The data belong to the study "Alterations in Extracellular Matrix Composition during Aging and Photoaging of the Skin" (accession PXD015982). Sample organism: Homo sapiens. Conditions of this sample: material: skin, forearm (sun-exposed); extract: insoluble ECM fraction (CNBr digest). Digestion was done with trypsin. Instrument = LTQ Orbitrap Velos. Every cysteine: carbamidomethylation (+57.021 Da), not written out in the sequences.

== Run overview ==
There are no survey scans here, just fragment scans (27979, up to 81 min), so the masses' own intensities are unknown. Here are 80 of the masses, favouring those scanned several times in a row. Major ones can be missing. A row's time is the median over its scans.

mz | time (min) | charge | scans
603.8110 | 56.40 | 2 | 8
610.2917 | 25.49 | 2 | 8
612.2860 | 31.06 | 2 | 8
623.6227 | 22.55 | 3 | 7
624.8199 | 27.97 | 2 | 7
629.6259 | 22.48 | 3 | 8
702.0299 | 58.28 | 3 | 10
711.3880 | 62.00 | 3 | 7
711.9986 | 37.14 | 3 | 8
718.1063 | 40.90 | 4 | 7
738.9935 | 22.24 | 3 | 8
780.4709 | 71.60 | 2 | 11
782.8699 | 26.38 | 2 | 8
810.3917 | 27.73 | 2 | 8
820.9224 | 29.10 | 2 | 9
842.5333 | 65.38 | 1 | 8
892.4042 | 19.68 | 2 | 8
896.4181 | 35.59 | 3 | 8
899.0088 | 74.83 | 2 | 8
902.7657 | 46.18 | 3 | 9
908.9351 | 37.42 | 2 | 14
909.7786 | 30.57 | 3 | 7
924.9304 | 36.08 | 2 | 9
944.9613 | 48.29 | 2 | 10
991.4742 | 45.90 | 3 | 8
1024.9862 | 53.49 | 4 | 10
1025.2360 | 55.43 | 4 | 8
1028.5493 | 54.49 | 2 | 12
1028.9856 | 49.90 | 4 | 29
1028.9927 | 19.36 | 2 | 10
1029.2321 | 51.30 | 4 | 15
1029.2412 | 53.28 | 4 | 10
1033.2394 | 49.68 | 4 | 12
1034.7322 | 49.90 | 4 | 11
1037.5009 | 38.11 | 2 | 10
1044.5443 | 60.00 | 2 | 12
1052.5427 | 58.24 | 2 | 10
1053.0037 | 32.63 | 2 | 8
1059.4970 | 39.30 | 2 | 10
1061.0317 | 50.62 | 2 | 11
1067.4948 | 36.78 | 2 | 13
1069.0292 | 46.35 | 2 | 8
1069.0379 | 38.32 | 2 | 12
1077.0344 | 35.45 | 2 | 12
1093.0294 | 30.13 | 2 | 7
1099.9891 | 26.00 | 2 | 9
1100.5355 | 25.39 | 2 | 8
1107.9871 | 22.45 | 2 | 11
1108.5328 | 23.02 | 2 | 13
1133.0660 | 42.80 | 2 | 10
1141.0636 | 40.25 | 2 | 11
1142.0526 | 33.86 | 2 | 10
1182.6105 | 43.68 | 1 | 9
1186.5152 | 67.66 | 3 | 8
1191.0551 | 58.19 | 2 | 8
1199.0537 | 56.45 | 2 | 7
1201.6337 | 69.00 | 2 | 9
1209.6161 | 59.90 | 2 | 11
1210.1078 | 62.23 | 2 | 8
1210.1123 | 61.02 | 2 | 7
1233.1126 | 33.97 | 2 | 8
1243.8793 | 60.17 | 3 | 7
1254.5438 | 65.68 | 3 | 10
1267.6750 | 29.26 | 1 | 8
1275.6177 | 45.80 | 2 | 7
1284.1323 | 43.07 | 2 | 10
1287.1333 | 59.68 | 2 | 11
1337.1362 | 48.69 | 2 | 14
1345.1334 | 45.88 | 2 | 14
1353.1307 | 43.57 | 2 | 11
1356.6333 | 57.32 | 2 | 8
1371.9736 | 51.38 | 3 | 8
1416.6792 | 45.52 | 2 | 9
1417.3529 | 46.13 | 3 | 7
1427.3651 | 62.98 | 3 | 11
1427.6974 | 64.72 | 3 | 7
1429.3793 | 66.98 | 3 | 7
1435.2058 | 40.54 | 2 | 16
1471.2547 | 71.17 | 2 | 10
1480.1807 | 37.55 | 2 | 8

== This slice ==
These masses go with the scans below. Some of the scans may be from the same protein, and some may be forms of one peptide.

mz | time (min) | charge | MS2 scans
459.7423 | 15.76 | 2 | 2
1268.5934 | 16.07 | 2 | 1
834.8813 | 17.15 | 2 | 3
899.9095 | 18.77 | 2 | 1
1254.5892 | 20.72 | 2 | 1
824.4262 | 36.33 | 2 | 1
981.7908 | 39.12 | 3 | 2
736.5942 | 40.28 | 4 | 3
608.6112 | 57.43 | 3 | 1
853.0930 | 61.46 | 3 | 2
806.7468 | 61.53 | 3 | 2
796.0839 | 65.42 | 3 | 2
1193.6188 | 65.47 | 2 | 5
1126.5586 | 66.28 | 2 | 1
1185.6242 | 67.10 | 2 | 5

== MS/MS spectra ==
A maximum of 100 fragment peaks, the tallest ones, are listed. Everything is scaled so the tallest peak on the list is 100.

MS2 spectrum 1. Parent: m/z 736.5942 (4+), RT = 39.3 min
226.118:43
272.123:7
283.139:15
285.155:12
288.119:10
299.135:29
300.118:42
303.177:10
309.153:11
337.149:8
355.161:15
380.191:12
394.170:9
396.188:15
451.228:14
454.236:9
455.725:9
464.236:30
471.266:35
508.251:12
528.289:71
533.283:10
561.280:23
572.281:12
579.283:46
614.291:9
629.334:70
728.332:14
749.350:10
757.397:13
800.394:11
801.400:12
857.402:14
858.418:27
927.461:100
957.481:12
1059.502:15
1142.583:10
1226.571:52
Likeliest peptide: GPPGAAGAP[Oxidation]GPQGFQGPAGEP[Oxidation]GEP[Oxidation]GQTGPAGAR (confidence 35%)
Source protein: Collagen alpha-2(I) chain (COL1A2, P08123), if the peptide is right
Annotated peaks: internal-PQ at 226.118; internal-GPQ at 283.139; internal-P[Oxidation]GQ at 299.135; internal-GEP[Oxidation] at 300.118; y3 at 303.177; b4 at 309.153; internal-PAGE at 355.161; b5 at 380.191; internal-P[Oxidation]GPQ at 396.188; b6 at 451.228; y5-NH3 at 454.236; y10-NH3++ at 455.725; y10++ at 464.236; y5 at 471.266; b7 at 508.251; y6 at 528.289; b8-H2O at 561.280; b8 at 579.283; y7 at 629.334; b10 at 749.350; y8 at 757.397; y10 at 927.461; y13 at 1226.571

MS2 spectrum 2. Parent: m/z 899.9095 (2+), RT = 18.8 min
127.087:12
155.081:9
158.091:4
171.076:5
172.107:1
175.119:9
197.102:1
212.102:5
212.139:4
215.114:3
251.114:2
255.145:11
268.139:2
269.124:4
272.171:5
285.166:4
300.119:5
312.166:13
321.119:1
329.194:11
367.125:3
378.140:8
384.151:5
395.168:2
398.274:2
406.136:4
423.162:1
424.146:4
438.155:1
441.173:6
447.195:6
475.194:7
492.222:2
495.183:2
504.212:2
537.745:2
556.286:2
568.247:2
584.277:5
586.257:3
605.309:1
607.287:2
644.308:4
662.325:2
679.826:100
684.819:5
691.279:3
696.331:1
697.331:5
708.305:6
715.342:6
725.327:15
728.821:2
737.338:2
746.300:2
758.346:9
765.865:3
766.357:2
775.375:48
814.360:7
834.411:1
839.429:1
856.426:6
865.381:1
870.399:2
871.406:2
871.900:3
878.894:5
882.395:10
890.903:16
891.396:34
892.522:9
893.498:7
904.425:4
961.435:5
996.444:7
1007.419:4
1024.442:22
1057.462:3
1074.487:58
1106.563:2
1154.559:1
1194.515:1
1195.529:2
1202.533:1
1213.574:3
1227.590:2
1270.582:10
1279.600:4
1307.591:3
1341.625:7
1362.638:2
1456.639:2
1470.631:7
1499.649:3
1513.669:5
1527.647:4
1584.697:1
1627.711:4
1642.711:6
Likeliest peptide: none found

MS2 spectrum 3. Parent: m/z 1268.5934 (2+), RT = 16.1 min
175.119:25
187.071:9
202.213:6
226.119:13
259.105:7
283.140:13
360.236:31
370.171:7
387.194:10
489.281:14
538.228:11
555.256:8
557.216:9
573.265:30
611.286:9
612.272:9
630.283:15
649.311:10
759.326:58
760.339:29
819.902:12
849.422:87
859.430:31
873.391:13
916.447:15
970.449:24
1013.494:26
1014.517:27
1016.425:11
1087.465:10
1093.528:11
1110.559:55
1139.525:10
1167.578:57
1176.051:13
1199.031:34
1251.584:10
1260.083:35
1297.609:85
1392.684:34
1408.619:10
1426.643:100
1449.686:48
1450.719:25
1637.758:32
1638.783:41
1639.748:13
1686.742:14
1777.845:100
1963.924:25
Likeliest peptide: GESGNKGEP[Oxidation]GSAGPQGPPGPSGEEGKR (confidence 40%)
Source protein: Collagen alpha-2(I) chain (COL1A2, P08123), if the peptide is right
Annotated peaks: y1 at 175.119; b2 at 187.071; internal-PQ at 226.119; internal-SGN at 259.105; internal-GPQ at 283.140; y3 at 360.236; y4 at 489.281; b6-H2O at 555.256; b6 at 573.265; b7-H2O at 612.272; b7 at 630.283; b8 at 759.326; y8 at 859.430; y9 at 916.447; y10 at 1013.494; b11 at 1016.425; b12 at 1087.465; y11-NH3 at 1093.528; y11 at 1110.559; y12 at 1167.578; prec-NH3++ at 1260.083; y14 at 1392.684; b16-H2O at 1408.619; b16 at 1426.643; y15 at 1449.686; y19 at 1777.845; y21 at 1963.924

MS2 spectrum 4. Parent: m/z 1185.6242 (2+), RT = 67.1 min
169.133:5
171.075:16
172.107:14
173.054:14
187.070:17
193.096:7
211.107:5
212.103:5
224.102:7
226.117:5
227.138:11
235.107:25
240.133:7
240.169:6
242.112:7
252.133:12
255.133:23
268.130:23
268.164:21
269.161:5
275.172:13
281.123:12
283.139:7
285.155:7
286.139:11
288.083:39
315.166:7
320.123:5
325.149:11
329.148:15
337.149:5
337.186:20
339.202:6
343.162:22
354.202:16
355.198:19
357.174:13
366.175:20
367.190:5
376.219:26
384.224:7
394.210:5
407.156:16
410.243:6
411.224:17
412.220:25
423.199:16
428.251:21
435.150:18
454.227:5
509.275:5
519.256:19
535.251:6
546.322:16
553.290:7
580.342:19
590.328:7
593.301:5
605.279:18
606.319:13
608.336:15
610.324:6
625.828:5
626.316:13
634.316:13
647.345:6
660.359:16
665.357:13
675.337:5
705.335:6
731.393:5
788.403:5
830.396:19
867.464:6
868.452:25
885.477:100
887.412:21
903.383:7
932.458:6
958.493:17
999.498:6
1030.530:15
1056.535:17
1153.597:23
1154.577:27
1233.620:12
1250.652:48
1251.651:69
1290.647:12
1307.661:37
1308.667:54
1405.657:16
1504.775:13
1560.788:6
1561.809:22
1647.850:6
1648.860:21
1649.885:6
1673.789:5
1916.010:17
Likeliest peptide: GEVGLPGLSGPVGPPGNPGANGLTGAK (confidence 99%)
Source protein: Collagen alpha-2(I) chain (COL1A2, P08123)
Annotated peaks: b2 at 187.070; internal-SGP-H2O at 224.102; internal-PGA at 226.117; internal-SGP at 242.112; internal-GPP at 252.133; b3-H2O at 268.130; internal-GLP at 268.164; y3 at 275.172; internal-NGL at 285.155; b3 at 286.139; a4 at 315.166; b4-H2O at 325.149; b4 at 343.162; internal-PGLS at 355.198; internal-PPGN at 366.175; y4 at 376.219; internal-PGLSG at 412.220; internal-PGNPG at 423.199; y6 at 546.322; b6 at 553.290; b7 at 610.324; y14++ at 625.828; y7 at 660.359; y8 at 731.393; b10 at 867.464; y10-NH3 at 868.452; y10 at 885.477; y12 at 1056.535; y13 at 1153.597; y14-NH3 at 1233.620; y14 at 1250.652; y14 13C at 1251.651; y15-NH3 at 1290.647; y15 at 1307.661; y15 13C at 1308.667; y18 at 1560.788; y19 at 1647.850

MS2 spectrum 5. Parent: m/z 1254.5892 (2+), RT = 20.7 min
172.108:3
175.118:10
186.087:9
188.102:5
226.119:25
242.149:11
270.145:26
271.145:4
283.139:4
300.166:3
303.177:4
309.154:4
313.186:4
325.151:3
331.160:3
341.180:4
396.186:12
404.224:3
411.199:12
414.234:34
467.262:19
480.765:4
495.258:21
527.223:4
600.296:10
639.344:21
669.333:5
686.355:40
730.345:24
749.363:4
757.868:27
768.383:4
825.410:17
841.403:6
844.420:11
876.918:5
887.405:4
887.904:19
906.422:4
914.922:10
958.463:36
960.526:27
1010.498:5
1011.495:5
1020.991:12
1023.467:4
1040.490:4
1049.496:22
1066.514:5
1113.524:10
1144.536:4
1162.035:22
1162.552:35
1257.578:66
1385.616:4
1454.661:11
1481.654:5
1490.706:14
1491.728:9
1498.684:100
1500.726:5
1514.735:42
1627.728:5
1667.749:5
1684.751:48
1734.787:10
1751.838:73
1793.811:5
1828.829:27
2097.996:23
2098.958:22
Likeliest peptide: no reliable match

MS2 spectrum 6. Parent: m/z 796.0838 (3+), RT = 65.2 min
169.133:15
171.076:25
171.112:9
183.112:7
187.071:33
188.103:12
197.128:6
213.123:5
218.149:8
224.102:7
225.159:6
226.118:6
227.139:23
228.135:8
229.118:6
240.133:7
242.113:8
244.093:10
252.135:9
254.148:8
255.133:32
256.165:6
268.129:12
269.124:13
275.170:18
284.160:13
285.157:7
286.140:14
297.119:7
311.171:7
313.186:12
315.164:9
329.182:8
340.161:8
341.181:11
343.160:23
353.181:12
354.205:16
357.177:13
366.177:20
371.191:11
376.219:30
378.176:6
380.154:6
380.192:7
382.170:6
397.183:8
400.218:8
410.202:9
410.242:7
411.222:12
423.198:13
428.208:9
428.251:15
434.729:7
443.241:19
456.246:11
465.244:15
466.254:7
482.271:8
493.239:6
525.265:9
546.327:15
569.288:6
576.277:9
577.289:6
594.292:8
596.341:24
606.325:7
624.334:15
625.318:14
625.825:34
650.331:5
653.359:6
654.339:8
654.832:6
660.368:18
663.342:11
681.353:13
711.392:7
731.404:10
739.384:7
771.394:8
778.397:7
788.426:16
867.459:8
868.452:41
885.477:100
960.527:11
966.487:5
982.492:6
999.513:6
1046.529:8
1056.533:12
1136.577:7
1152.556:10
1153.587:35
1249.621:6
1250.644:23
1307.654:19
Compared with scan 4, this peptide measures about 16.00 Da heavier. The peaks in common include scan 4's y7, y8, y10, y12, y13, y14, y14++ and y15. Shifted by that mass: that scan's b6 to 569.288.
Likeliest peptide: GEVGLP[Oxidation]GLSGPVGPPGNPGANGLTGAK (confidence 70%)
Source protein: Collagen alpha-2(I) chain (COL1A2, P08123), if the peptide is right
Annotated peaks: internal-PV-CO at 169.133; internal-P[Oxidation]G at 171.076; internal-GL at 171.112; b2 at 187.071; internal-PV at 197.128; y2 at 218.149; internal-SGP-H2O at 224.102; internal-PGA at 226.118; internal-LP[Oxidation] at 227.139; internal-EV at 229.118; internal-SGP at 242.113; internal-GPP at 252.135; internal-GPV at 254.148; b3-H2O at 268.129; internal-PGN at 269.124; y3 at 275.170; internal-GLP[Oxidation] at 284.160; internal-NGL at 285.157; b3 at 286.140; internal-GPVG at 311.171; a4 at 315.164; internal-GLTG at 329.182; internal-NPGA at 340.161; internal-GLP[Oxidation]G at 341.181; b4 at 343.160; internal-PPGN at 366.177; internal-P[Oxidation]GLS at 371.191; y4 at 376.219; internal-PGANG at 397.183; internal-PGNPG at 423.198; a5 at 428.251; y10-NH3++ at 434.729; y10++ at 443.241; b5 at 456.246; internal-P[Oxidation]GLSGP at 525.265; y6 at 546.327; b6 at 569.288; y14++ at 625.825; y15++ at 654.339; y7 at 660.368; y8 at 731.404; b8 at 739.384; y9-NH3 at 771.394; y9 at 788.426; y10-H2O at 867.459; y10-NH3 at 868.452; y10 at 885.477; y11-NH3 at 982.492; y11 at 999.513; y12 at 1056.533; b13 at 1136.577; y13 at 1153.587; y14 at 1250.644; y15 at 1307.654

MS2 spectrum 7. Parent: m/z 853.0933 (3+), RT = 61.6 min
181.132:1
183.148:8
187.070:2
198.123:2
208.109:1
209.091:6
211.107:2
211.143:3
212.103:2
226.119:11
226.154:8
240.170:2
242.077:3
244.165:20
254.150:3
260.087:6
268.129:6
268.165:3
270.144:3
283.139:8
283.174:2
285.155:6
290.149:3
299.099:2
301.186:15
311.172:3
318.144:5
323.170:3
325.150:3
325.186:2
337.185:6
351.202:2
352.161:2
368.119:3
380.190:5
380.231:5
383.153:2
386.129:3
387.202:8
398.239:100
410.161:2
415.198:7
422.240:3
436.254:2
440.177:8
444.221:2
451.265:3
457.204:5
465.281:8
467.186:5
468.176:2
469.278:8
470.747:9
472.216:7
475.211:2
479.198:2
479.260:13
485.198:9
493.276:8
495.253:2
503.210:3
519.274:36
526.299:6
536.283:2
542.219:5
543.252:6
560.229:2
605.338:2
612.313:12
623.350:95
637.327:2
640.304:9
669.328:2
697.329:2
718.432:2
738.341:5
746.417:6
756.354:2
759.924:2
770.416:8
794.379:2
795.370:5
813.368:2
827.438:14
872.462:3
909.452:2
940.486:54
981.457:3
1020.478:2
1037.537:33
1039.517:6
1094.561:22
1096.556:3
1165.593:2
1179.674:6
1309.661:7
Likeliest peptide: GSDGSVGPVGPAGPIGSAGPP[Oxidation]GFPGAPGPK (confidence 90%)
Source protein: Collagen alpha-2(I) chain (COL1A2, P08123)
Annotated peaks: internal-PI-CO at 183.148; internal-PP[Oxidation] at 211.107; internal-PI at 211.143; internal-GPA at 226.119; y2-H2O at 226.154; b3-H2O at 242.077; y2 at 244.165; internal-VGP at 254.150; b3 at 260.087; internal-GPP[Oxidation] at 268.129; internal-GPI at 268.165; internal-GPAG at 283.139; y3-H2O at 283.174; b4-H2O at 299.099; y3 at 301.186; internal-GPVG at 311.172; internal-P[Oxidation]GF at 318.144; internal-PAGP at 323.170; internal-GPP[Oxidation]G at 325.150; internal-VGPA at 325.186; internal-PVGP at 351.202; internal-PGAPG at 380.190; y4-H2O at 380.231; b5-H2O at 386.129; y4 at 398.239; internal-PP[Oxidation]GF at 415.198; internal-PVGPA at 422.240; internal-PAGPI at 436.254; y5 at 469.278; y10++ at 470.747; internal-P[Oxidation]GFPG at 472.216; a6 at 475.211; internal-PVGPAG at 479.260; b6-H2O at 485.198; internal-PAGPIG at 493.276; b6 at 503.210; y11++ at 519.274; y6 at 526.299; b7-H2O at 542.219; internal-P[Oxidation]GFPGA at 543.252; b7 at 560.229; y7 at 623.350; b9-H2O at 738.341; b9 at 756.354; y8 at 770.416; b10-H2O at 795.370; b10 at 813.368; y9 at 827.438; y10 at 940.486; b12 at 981.457; b13-H2O at 1020.478; y11 at 1037.537; y12 at 1094.561; y13 at 1165.593; y15 at 1309.661

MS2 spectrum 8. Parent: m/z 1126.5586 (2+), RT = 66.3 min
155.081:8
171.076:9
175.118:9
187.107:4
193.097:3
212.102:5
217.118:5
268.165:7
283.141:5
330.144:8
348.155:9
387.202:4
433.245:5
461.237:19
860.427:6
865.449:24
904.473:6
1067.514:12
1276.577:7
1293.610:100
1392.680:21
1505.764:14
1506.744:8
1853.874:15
Likeliest peptide: VSVNPSYLVPESDYTNNVVR (confidence 90%)
Source protein: Protein-lysine 6-oxidase (LOX, P28300)
Annotated peaks: y1 at 175.118; b2 at 187.107; internal-NP at 212.102; b3-H2O at 268.165; internal-TNN at 330.144; internal-PSY at 348.155; y7 at 865.449; y9 at 1067.514; y11-NH3 at 1276.577; y11 at 1293.610; y12 at 1392.680; y13 at 1505.764

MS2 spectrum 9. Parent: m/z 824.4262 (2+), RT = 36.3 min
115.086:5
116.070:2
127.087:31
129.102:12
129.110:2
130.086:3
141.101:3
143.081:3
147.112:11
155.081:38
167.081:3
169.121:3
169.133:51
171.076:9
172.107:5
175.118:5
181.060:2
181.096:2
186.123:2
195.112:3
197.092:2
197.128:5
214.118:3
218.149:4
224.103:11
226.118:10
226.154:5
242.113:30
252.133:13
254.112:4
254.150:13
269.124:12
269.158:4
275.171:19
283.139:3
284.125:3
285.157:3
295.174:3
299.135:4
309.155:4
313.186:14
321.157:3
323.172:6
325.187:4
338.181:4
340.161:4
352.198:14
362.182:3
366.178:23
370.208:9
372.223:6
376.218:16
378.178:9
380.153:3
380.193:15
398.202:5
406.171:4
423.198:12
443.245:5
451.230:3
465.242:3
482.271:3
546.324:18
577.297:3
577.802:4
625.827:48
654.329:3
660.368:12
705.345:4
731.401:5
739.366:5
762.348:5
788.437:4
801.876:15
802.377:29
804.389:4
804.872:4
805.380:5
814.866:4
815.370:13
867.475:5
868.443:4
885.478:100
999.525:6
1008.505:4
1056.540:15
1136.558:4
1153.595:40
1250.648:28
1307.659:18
Against scan 4, the neutral mass is about 722.40 Da lighter. Shared peaks include that scan's y7, y8, y10, y12, y13, y14, y14++ and y15.
Likeliest peptide: SGPVGPPGNPGANGLTGAK (confidence 99%)
Source protein: Collagen alpha-2(I) chain (COL1A2, P08123)
Annotated peaks: internal-GP-CO at 127.087; y1-H2O at 129.102; y1-NH3 at 130.086; y1 at 147.112; internal-GP at 155.081; internal-PV-CO at 169.133; internal-PP at 195.112; internal-PV at 197.128; a3 at 214.118; y2 at 218.149; b3-H2O at 224.103; internal-PGA at 226.118; b3 at 242.113; internal-GPP at 252.133; internal-GPV at 254.150; internal-PGN at 269.124; y3 at 275.171; internal-NGL at 285.157; internal-GPPG at 309.155; b4-H2O at 323.172; internal-NPGA at 340.161; internal-PPGN at 366.178; a5 at 370.208; y4 at 376.218; b5-H2O at 380.193; b5 at 398.202; internal-PGNPG at 423.198; y10++ at 443.245; y6 at 546.324; y13++ at 577.297; y13++ 13C at 577.802; y14++ at 625.827; y15++ at 654.329; y7 at 660.368; y8 at 731.401; y9 at 788.437; y10-H2O at 867.475; y10-NH3 at 868.443; y10 at 885.478; y11 at 999.525; y12 at 1056.540; y13-NH3 at 1136.558; y13 at 1153.595; y14 at 1250.648; y15 at 1307.659

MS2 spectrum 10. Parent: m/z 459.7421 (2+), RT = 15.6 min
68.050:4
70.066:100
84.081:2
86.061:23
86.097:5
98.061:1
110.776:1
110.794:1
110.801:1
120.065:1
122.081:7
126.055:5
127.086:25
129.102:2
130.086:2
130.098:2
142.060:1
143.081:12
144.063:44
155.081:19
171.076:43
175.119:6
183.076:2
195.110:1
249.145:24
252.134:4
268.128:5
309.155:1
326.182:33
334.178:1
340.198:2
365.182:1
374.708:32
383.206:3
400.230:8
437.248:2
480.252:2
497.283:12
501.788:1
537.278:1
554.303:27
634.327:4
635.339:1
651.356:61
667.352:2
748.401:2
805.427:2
Likeliest peptide: GP[Oxidation]PPHELR (confidence 40%)
Source protein: Cleavage stimulation factor subunit 2 (CSTF2, P33240), if the peptide is right
Annotated peaks: immonium P at 70.066; immonium L/I at 86.097; a2 at 143.081; b2 at 171.076; y1 at 175.119; internal-PP at 195.110; b3 at 268.128; y5++ at 326.182; b4 at 365.182; y6++ at 374.708; y4-NH3 at 537.278; y4 at 554.303; y5-NH3 at 634.327; y5 at 651.356

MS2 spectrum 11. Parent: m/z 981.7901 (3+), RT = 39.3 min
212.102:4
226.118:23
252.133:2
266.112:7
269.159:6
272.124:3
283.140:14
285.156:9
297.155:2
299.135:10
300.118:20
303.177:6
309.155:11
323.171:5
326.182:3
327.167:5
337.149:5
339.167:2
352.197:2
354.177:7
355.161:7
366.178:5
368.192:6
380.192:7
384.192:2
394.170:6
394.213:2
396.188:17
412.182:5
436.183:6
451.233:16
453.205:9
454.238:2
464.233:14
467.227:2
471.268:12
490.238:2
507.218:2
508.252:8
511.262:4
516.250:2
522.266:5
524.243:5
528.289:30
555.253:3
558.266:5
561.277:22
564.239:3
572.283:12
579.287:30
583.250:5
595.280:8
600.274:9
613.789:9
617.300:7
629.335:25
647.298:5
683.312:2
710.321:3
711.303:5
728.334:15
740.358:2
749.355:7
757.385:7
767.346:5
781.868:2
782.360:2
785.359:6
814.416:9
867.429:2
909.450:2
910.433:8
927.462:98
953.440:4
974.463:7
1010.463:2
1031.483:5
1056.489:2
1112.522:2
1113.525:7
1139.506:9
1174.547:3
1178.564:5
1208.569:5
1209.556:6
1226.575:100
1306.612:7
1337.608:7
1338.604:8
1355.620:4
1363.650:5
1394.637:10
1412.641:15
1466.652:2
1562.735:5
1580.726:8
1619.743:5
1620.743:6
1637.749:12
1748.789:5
Likeliest peptide: GPPGAAGAP[Oxidation]GPQGFQGPAGEP[Oxidation]GEP[Oxidation]GQTGPAGAR (confidence 70%)
Source protein: Collagen alpha-2(I) chain (COL1A2, P08123), if the peptide is right
Annotated peaks: internal-PQ at 226.118; b3 at 252.133; internal-GPQ at 283.140; internal-PGAA at 297.155; internal-P[Oxidation]GQ at 299.135; internal-GEP[Oxidation] at 300.118; y3 at 303.177; b4 at 309.155; internal-PPGA at 323.171; internal-TGPA at 327.167; internal-AP[Oxidation]GP at 339.167; a5 at 352.197; internal-QGPA at 354.177; internal-PAGE at 355.161; b5 at 380.192; internal-P[Oxidation]GPQ at 396.188; b6 at 451.233; internal-P[Oxidation]GPQG at 453.205; y5-NH3 at 454.238; y10++ at 464.233; y5 at 471.268; b7-H2O at 490.238; b7 at 508.252; y6-NH3 at 511.262; y6 at 528.289; internal-PQGFQ at 558.266; b8-H2O at 561.277; b8 at 579.287; internal-P[Oxidation]GPQGF at 600.274; y13++ at 613.789; y7 at 629.335; y8-NH3 at 740.358; b10 at 749.355; y8 at 757.385; y17-H2O++ at 781.868; y17-NH3++ at 782.360; y9 at 814.416; y10-H2O at 909.450; y10-NH3 at 910.433; y10 at 927.462; b12 at 974.463; b13 at 1031.483; y12 at 1113.525; b14 at 1178.564; y13-H2O at 1208.569; y13-NH3 at 1209.556; y13 at 1226.575; b15 at 1306.612; y14-H2O at 1337.608; y14-NH3 at 1338.604; y14 at 1355.620; b16 at 1363.650; y15-H2O at 1394.637; y15 at 1412.641; y16-NH3 at 1466.652; y17-H2O at 1562.735; y17 at 1580.726; y18-H2O at 1619.743; y18-H2O 13C at 1620.743; y18 at 1637.749; y19-NH3 at 1748.789

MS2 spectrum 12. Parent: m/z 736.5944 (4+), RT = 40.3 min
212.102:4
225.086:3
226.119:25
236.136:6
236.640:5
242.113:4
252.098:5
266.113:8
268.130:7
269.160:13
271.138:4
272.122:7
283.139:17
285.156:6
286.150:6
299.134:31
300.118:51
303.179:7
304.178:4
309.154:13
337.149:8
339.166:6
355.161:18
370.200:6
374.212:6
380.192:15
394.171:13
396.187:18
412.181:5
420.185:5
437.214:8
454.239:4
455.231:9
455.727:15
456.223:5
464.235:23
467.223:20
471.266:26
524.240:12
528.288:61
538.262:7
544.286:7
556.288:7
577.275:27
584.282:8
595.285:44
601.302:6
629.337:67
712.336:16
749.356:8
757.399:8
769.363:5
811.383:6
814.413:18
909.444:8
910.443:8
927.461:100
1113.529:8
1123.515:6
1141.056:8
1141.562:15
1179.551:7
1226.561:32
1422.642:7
Likeliest peptide: GPP[Oxidation]GAAGAPGPQGFQGPAGEP[Oxidation]GEP[Oxidation]GQTGPAGAR (confidence 60%); else GPP[Oxidation]GAAGAP[Oxidation]GPQGFQGPAGEPGEP[Oxidation]GQTGPAGAR (confidence 5%)
The fragments leave the site open.
Source protein: Collagen alpha-2(I) chain (COL1A2, P08123), if the peptide is right
Annotated peaks for the first candidate: internal-PQ at 226.119; y5++ at 236.136; internal-P[Oxidation]GA at 242.113; b3 at 268.130; internal-AAGA at 271.138; internal-GPQ at 283.139; y3-NH3 at 286.150; internal-P[Oxidation]GQ at 299.134; internal-GEP[Oxidation] at 300.118; y3 at 303.179; internal-PP[Oxidation]GA at 339.166; internal-PAGE at 355.161; y8-H2O++ at 370.200; y4 at 374.212; internal-PGPQ at 380.192; b5 at 396.187; internal-PGPQG at 437.214; y5-NH3 at 454.239; y10-H2O++ at 455.231; y10-NH3++ at 455.727; y10++ at 464.235; b6 at 467.223; y5 at 471.266; b7 at 524.240; y6 at 528.288; b8-H2O at 577.275; internal-PGPQGF at 584.282; b8 at 595.285; y7 at 629.337; b10 at 749.356; y8 at 757.399; y9 at 814.413; y10-H2O at 909.444; y10-NH3 at 910.443; y10 at 927.461; y12 at 1113.529; y13 at 1226.561

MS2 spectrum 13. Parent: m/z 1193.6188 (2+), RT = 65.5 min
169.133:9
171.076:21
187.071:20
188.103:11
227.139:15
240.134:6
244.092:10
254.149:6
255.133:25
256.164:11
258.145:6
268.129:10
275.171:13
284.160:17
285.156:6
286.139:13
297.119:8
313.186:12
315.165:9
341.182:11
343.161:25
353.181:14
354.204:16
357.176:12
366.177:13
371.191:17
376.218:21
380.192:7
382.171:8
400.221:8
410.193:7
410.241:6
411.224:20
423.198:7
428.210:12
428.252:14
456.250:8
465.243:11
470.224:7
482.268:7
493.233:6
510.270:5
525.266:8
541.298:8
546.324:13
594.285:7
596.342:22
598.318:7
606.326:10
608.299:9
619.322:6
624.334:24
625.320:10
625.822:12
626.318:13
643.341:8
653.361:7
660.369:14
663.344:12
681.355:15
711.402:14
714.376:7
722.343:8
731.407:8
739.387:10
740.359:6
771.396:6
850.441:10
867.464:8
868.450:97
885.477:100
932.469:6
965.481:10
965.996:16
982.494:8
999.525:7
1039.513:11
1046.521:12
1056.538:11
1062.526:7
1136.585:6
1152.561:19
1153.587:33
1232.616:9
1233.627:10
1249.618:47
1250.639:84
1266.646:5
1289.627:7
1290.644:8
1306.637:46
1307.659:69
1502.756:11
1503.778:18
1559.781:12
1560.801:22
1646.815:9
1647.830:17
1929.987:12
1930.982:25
Compared with scan 4, this peptide measures about 15.99 Da heavier. Shared peaks include scan 4's y10, y12, y13, y14, y14++, y15, y18 and y19. Moved by the same mass: that scan's b7 to 626.318.
Likeliest peptide: GEVGLP[Oxidation]GLSGPVGPPGNPGANGLTGAK (confidence 75%)
Source protein: Collagen alpha-2(I) chain (COL1A2, P08123), if the peptide is right
Annotated peaks: internal-P[Oxidation]G at 171.076; b2 at 187.071; internal-LP[Oxidation] at 227.139; internal-GPV at 254.149; a3 at 258.145; b3-H2O at 268.129; y3 at 275.171; internal-GLP[Oxidation] at 284.160; internal-NGL at 285.156; b3 at 286.139; a4 at 315.165; internal-GLP[Oxidation]G at 341.182; b4 at 343.161; internal-PPGN at 366.177; internal-P[Oxidation]GLS at 371.191; y4 at 376.218; internal-PGNPG at 423.198; internal-P[Oxidation]GLSG at 428.210; a5 at 428.252; b5 at 456.250; internal-P[Oxidation]GLSGP at 525.266; y6 at 546.324; a7 at 598.318; b7-H2O at 608.299; y14++ at 625.822; b7 at 626.318; y7-NH3 at 643.341; y7 at 660.369; a8 at 711.402; y8-NH3 at 714.376; y8 at 731.407; b8 at 739.387; y9-NH3 at 771.396; y10-H2O at 867.464; y10-NH3 at 868.450; y10 at 885.477; y22++ at 965.996; y11-NH3 at 982.494; y11 at 999.525; y12-NH3 at 1039.513; y12 at 1056.538; b13 at 1136.585; y13 at 1153.587; y14-H2O at 1232.616; b14 at 1233.627; y14 at 1250.639; y15-NH3 at 1290.644; y15 at 1307.659; y17 at 1503.778; y18 at 1560.801; y19 at 1647.830; y22 at 1930.982

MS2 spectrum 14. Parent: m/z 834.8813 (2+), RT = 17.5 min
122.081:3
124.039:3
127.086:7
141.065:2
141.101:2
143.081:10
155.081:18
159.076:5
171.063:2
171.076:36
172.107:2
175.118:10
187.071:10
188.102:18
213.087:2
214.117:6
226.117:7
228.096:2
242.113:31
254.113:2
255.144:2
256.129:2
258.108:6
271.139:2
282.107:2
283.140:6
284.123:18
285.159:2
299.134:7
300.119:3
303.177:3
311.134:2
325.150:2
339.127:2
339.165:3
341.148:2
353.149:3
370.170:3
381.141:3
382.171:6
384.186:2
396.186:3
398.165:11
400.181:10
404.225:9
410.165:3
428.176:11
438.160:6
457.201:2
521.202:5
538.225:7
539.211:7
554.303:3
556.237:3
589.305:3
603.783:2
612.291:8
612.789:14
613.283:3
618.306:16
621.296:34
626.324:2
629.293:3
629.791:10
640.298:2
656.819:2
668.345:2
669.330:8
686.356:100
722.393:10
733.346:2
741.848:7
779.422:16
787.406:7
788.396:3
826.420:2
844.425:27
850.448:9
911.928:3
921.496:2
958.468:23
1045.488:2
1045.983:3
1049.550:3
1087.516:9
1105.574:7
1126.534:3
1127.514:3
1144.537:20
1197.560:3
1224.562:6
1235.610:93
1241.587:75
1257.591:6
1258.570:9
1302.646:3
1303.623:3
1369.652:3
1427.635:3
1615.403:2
Likeliest peptide: GEP[Oxidation]GAPGENGTPGQTGAR (confidence 90%)
Source protein: Collagen alpha-2(I) chain (COL1A2, P08123)
Annotated peaks: internal-PG-CO at 127.086; internal-P[Oxidation]G-CO at 143.081; internal-PG at 155.081; a2 at 159.076; internal-P[Oxidation]G at 171.076; y1 at 175.118; b2 at 187.071; internal-GAP at 226.117; internal-P[Oxidation]GA at 242.113; internal-GTP at 256.129; b3-H2O at 282.107; internal-PGQ at 283.140; internal-PGE at 284.123; b3 at 300.119; y3 at 303.177; b4-H2O at 339.127; internal-P[Oxidation]GAP at 339.165; internal-NGTP at 370.170; internal-TPGQ at 384.186; internal-P[Oxidation]GAPG at 396.186; internal-PGEN at 398.165; a5 at 400.181; y4 at 404.225; b5-H2O at 410.165; b5 at 428.176; internal-PGENGT at 556.237; y6 at 589.305; y13-H2O++ at 612.291; y13-NH3++ at 612.789; y13++ at 621.296; y14++ at 656.819; y7-H2O at 668.345; y7-NH3 at 669.330; y7 at 686.356; y16++ at 741.848; y8 at 787.406; y9-H2O at 826.420; y9 at 844.425; y10 at 958.468; y11 at 1087.516; y12-H2O at 1126.534; y12-NH3 at 1127.514; y12 at 1144.537; y13-NH3 at 1224.562; y13 at 1241.587; y15 at 1369.652

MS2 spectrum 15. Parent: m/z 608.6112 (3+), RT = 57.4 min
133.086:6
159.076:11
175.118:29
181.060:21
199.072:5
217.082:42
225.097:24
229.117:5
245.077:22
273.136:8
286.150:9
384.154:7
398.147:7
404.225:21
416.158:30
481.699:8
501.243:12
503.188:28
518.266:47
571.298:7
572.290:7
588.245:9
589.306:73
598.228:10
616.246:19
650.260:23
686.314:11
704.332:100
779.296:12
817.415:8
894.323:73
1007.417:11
Likeliest peptide: DEFSHYDLLDANTQR (confidence 99%)
Source protein: Protein-lysine 6-oxidase (LOX, P28300)
Annotated peaks: y1 at 175.118; a2 at 217.082; internal-SH at 225.097; internal-DL at 229.117; b2 at 245.077; y2-NH3 at 286.150; y3 at 404.225; internal-HYD at 416.158; y4-NH3 at 501.243; internal-SHYD at 503.188; y4 at 518.266; y5-H2O at 571.298; y5-NH3 at 572.290; a5 at 588.245; y5 at 589.306; b5-H2O at 598.228; b5 at 616.246; y6-H2O at 686.314; y6 at 704.332; b6 at 779.296; y7 at 817.415; b7 at 894.323; b8 at 1007.417

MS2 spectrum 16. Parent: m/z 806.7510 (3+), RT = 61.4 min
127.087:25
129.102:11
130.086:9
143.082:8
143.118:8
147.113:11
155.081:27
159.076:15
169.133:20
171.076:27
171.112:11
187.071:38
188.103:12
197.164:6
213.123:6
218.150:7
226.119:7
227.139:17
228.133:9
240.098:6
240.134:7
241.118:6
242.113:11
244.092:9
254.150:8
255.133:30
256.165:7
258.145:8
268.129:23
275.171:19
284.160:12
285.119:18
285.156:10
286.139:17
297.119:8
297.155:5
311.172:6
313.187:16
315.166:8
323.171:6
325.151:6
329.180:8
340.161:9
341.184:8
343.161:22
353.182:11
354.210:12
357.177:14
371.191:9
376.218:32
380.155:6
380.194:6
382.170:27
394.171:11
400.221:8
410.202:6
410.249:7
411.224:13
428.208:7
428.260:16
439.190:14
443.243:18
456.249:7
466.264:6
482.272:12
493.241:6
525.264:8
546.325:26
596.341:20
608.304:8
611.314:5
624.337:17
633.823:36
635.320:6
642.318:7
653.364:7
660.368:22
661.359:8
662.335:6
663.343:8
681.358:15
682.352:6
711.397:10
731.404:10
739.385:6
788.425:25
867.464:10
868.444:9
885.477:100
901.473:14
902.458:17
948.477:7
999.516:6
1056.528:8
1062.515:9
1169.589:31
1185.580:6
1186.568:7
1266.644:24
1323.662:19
Likeliest peptide: GEVGLP[Oxidation]GLSGP[Oxidation]VGPP[Oxidation]GNPGANGLTGAK (confidence 40%)
Source protein: Collagen alpha-2(I) chain (COL1A2, P08123), if the peptide is right
Annotated peaks: internal-GP-CO at 127.087; y1-H2O at 129.102; y1-NH3 at 130.086; internal-P[Oxidation]G-CO at 143.082; internal-GL-CO at 143.118; y1 at 147.113; internal-GP at 155.081; a2 at 159.076; internal-P[Oxidation]G at 171.076; internal-GL at 171.112; b2 at 187.071; internal-P[Oxidation]V at 213.123; y2 at 218.150; internal-PGA at 226.119; internal-LP[Oxidation] at 227.139; internal-VGP at 254.150; a3 at 258.145; b3-H2O at 268.129; y3 at 275.171; internal-GLP[Oxidation] at 284.160; internal-P[Oxidation]GN at 285.119; internal-NGL at 285.156; b3 at 286.139; a4 at 315.166; b4-H2O at 325.151; internal-GLTG at 329.180; internal-NPGA at 340.161; internal-GLP[Oxidation]G at 341.184; b4 at 343.161; internal-SGP[Oxidation]V at 357.177; internal-P[Oxidation]GLS at 371.191; y4 at 376.218; internal-PP[Oxidation]GN at 382.170; internal-P[Oxidation]GNPG at 439.190; y10++ at 443.243; b5 at 456.249; y6 at 546.325; b7-H2O at 608.304; y14++ at 633.823; y7 at 660.368; y15++ at 662.335; y8 at 731.404; y9 at 788.425; y10-H2O at 867.464; y10-NH3 at 868.444; y10 at 885.477; y11 at 999.516; y13 at 1169.589; y14 at 1266.644; y15 at 1323.662

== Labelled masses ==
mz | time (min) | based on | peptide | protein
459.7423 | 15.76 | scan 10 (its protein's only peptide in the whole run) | GP[Oxidation]PPHELR (only a guess) | CSTF2, if the peptide is right (rests on one peptide)
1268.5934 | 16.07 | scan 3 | GESGNKGEP[Oxidation]GSAGPQGPPGPSGEEGKR (only a guess) | COL1A2, if the peptide is right
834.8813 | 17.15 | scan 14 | GEP[Oxidation]GAPGENGTPGQTGAR | COL1A2
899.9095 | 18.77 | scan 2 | unknown | -
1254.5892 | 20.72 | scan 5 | unknown | -
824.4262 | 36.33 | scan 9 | SGPVGPPGNPGANGLTGAK | COL1A2
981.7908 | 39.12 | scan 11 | GPPGAAGAP[Oxidation]GPQGFQGPAGEP[Oxidation]GEP[Oxidation]GQTGPAGAR (uncertain) | COL1A2, if the peptide is right
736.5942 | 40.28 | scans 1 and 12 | GPP[Oxidation]GAAGAPGPQGFQGPAGEP[Oxidation]GEP[Oxidation]GQTGPAGAR (uncertain) | COL1A2, if the peptide is right
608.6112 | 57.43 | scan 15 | DEFSHYDLLDANTQR | LOX
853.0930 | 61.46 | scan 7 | GSDGSVGPVGPAGPIGSAGPP[Oxidation]GFPGAPGPK | COL1A2
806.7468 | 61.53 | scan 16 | GEVGLP[Oxidation]GLSGP[Oxidation]VGPP[Oxidation]GNPGANGLTGAK (only a guess) | COL1A2, if the peptide is right
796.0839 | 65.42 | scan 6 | GEVGLP[Oxidation]GLSGPVGPPGNPGANGLTGAK (uncertain) | COL1A2, if the peptide is right
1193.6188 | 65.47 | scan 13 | GEVGLP[Oxidation]GLSGPVGPPGNPGANGLTGAK (uncertain) | COL1A2, if the peptide is right
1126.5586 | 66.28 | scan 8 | VSVNPSYLVPESDYTNNVVR | LOX
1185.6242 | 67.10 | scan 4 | GEVGLPGLSGPVGPPGNPGANGLTGAK | COL1A2

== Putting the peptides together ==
- Scans 4, 7, 9 and 14: 4 peptides of Collagen alpha-2(I) chain (COL1A2, P08123). These scans cover residues 199-216, 235-264 and 283-309 of its 1366 residues. Scans 1, 3, 6, 11, 12, 13 and 16 may belong here too.
- Scans 8 and 15: 2 peptides of Protein-lysine 6-oxidase (LOX, P28300). These scans cover residues 299-313 and 378-397 of its 417 residues.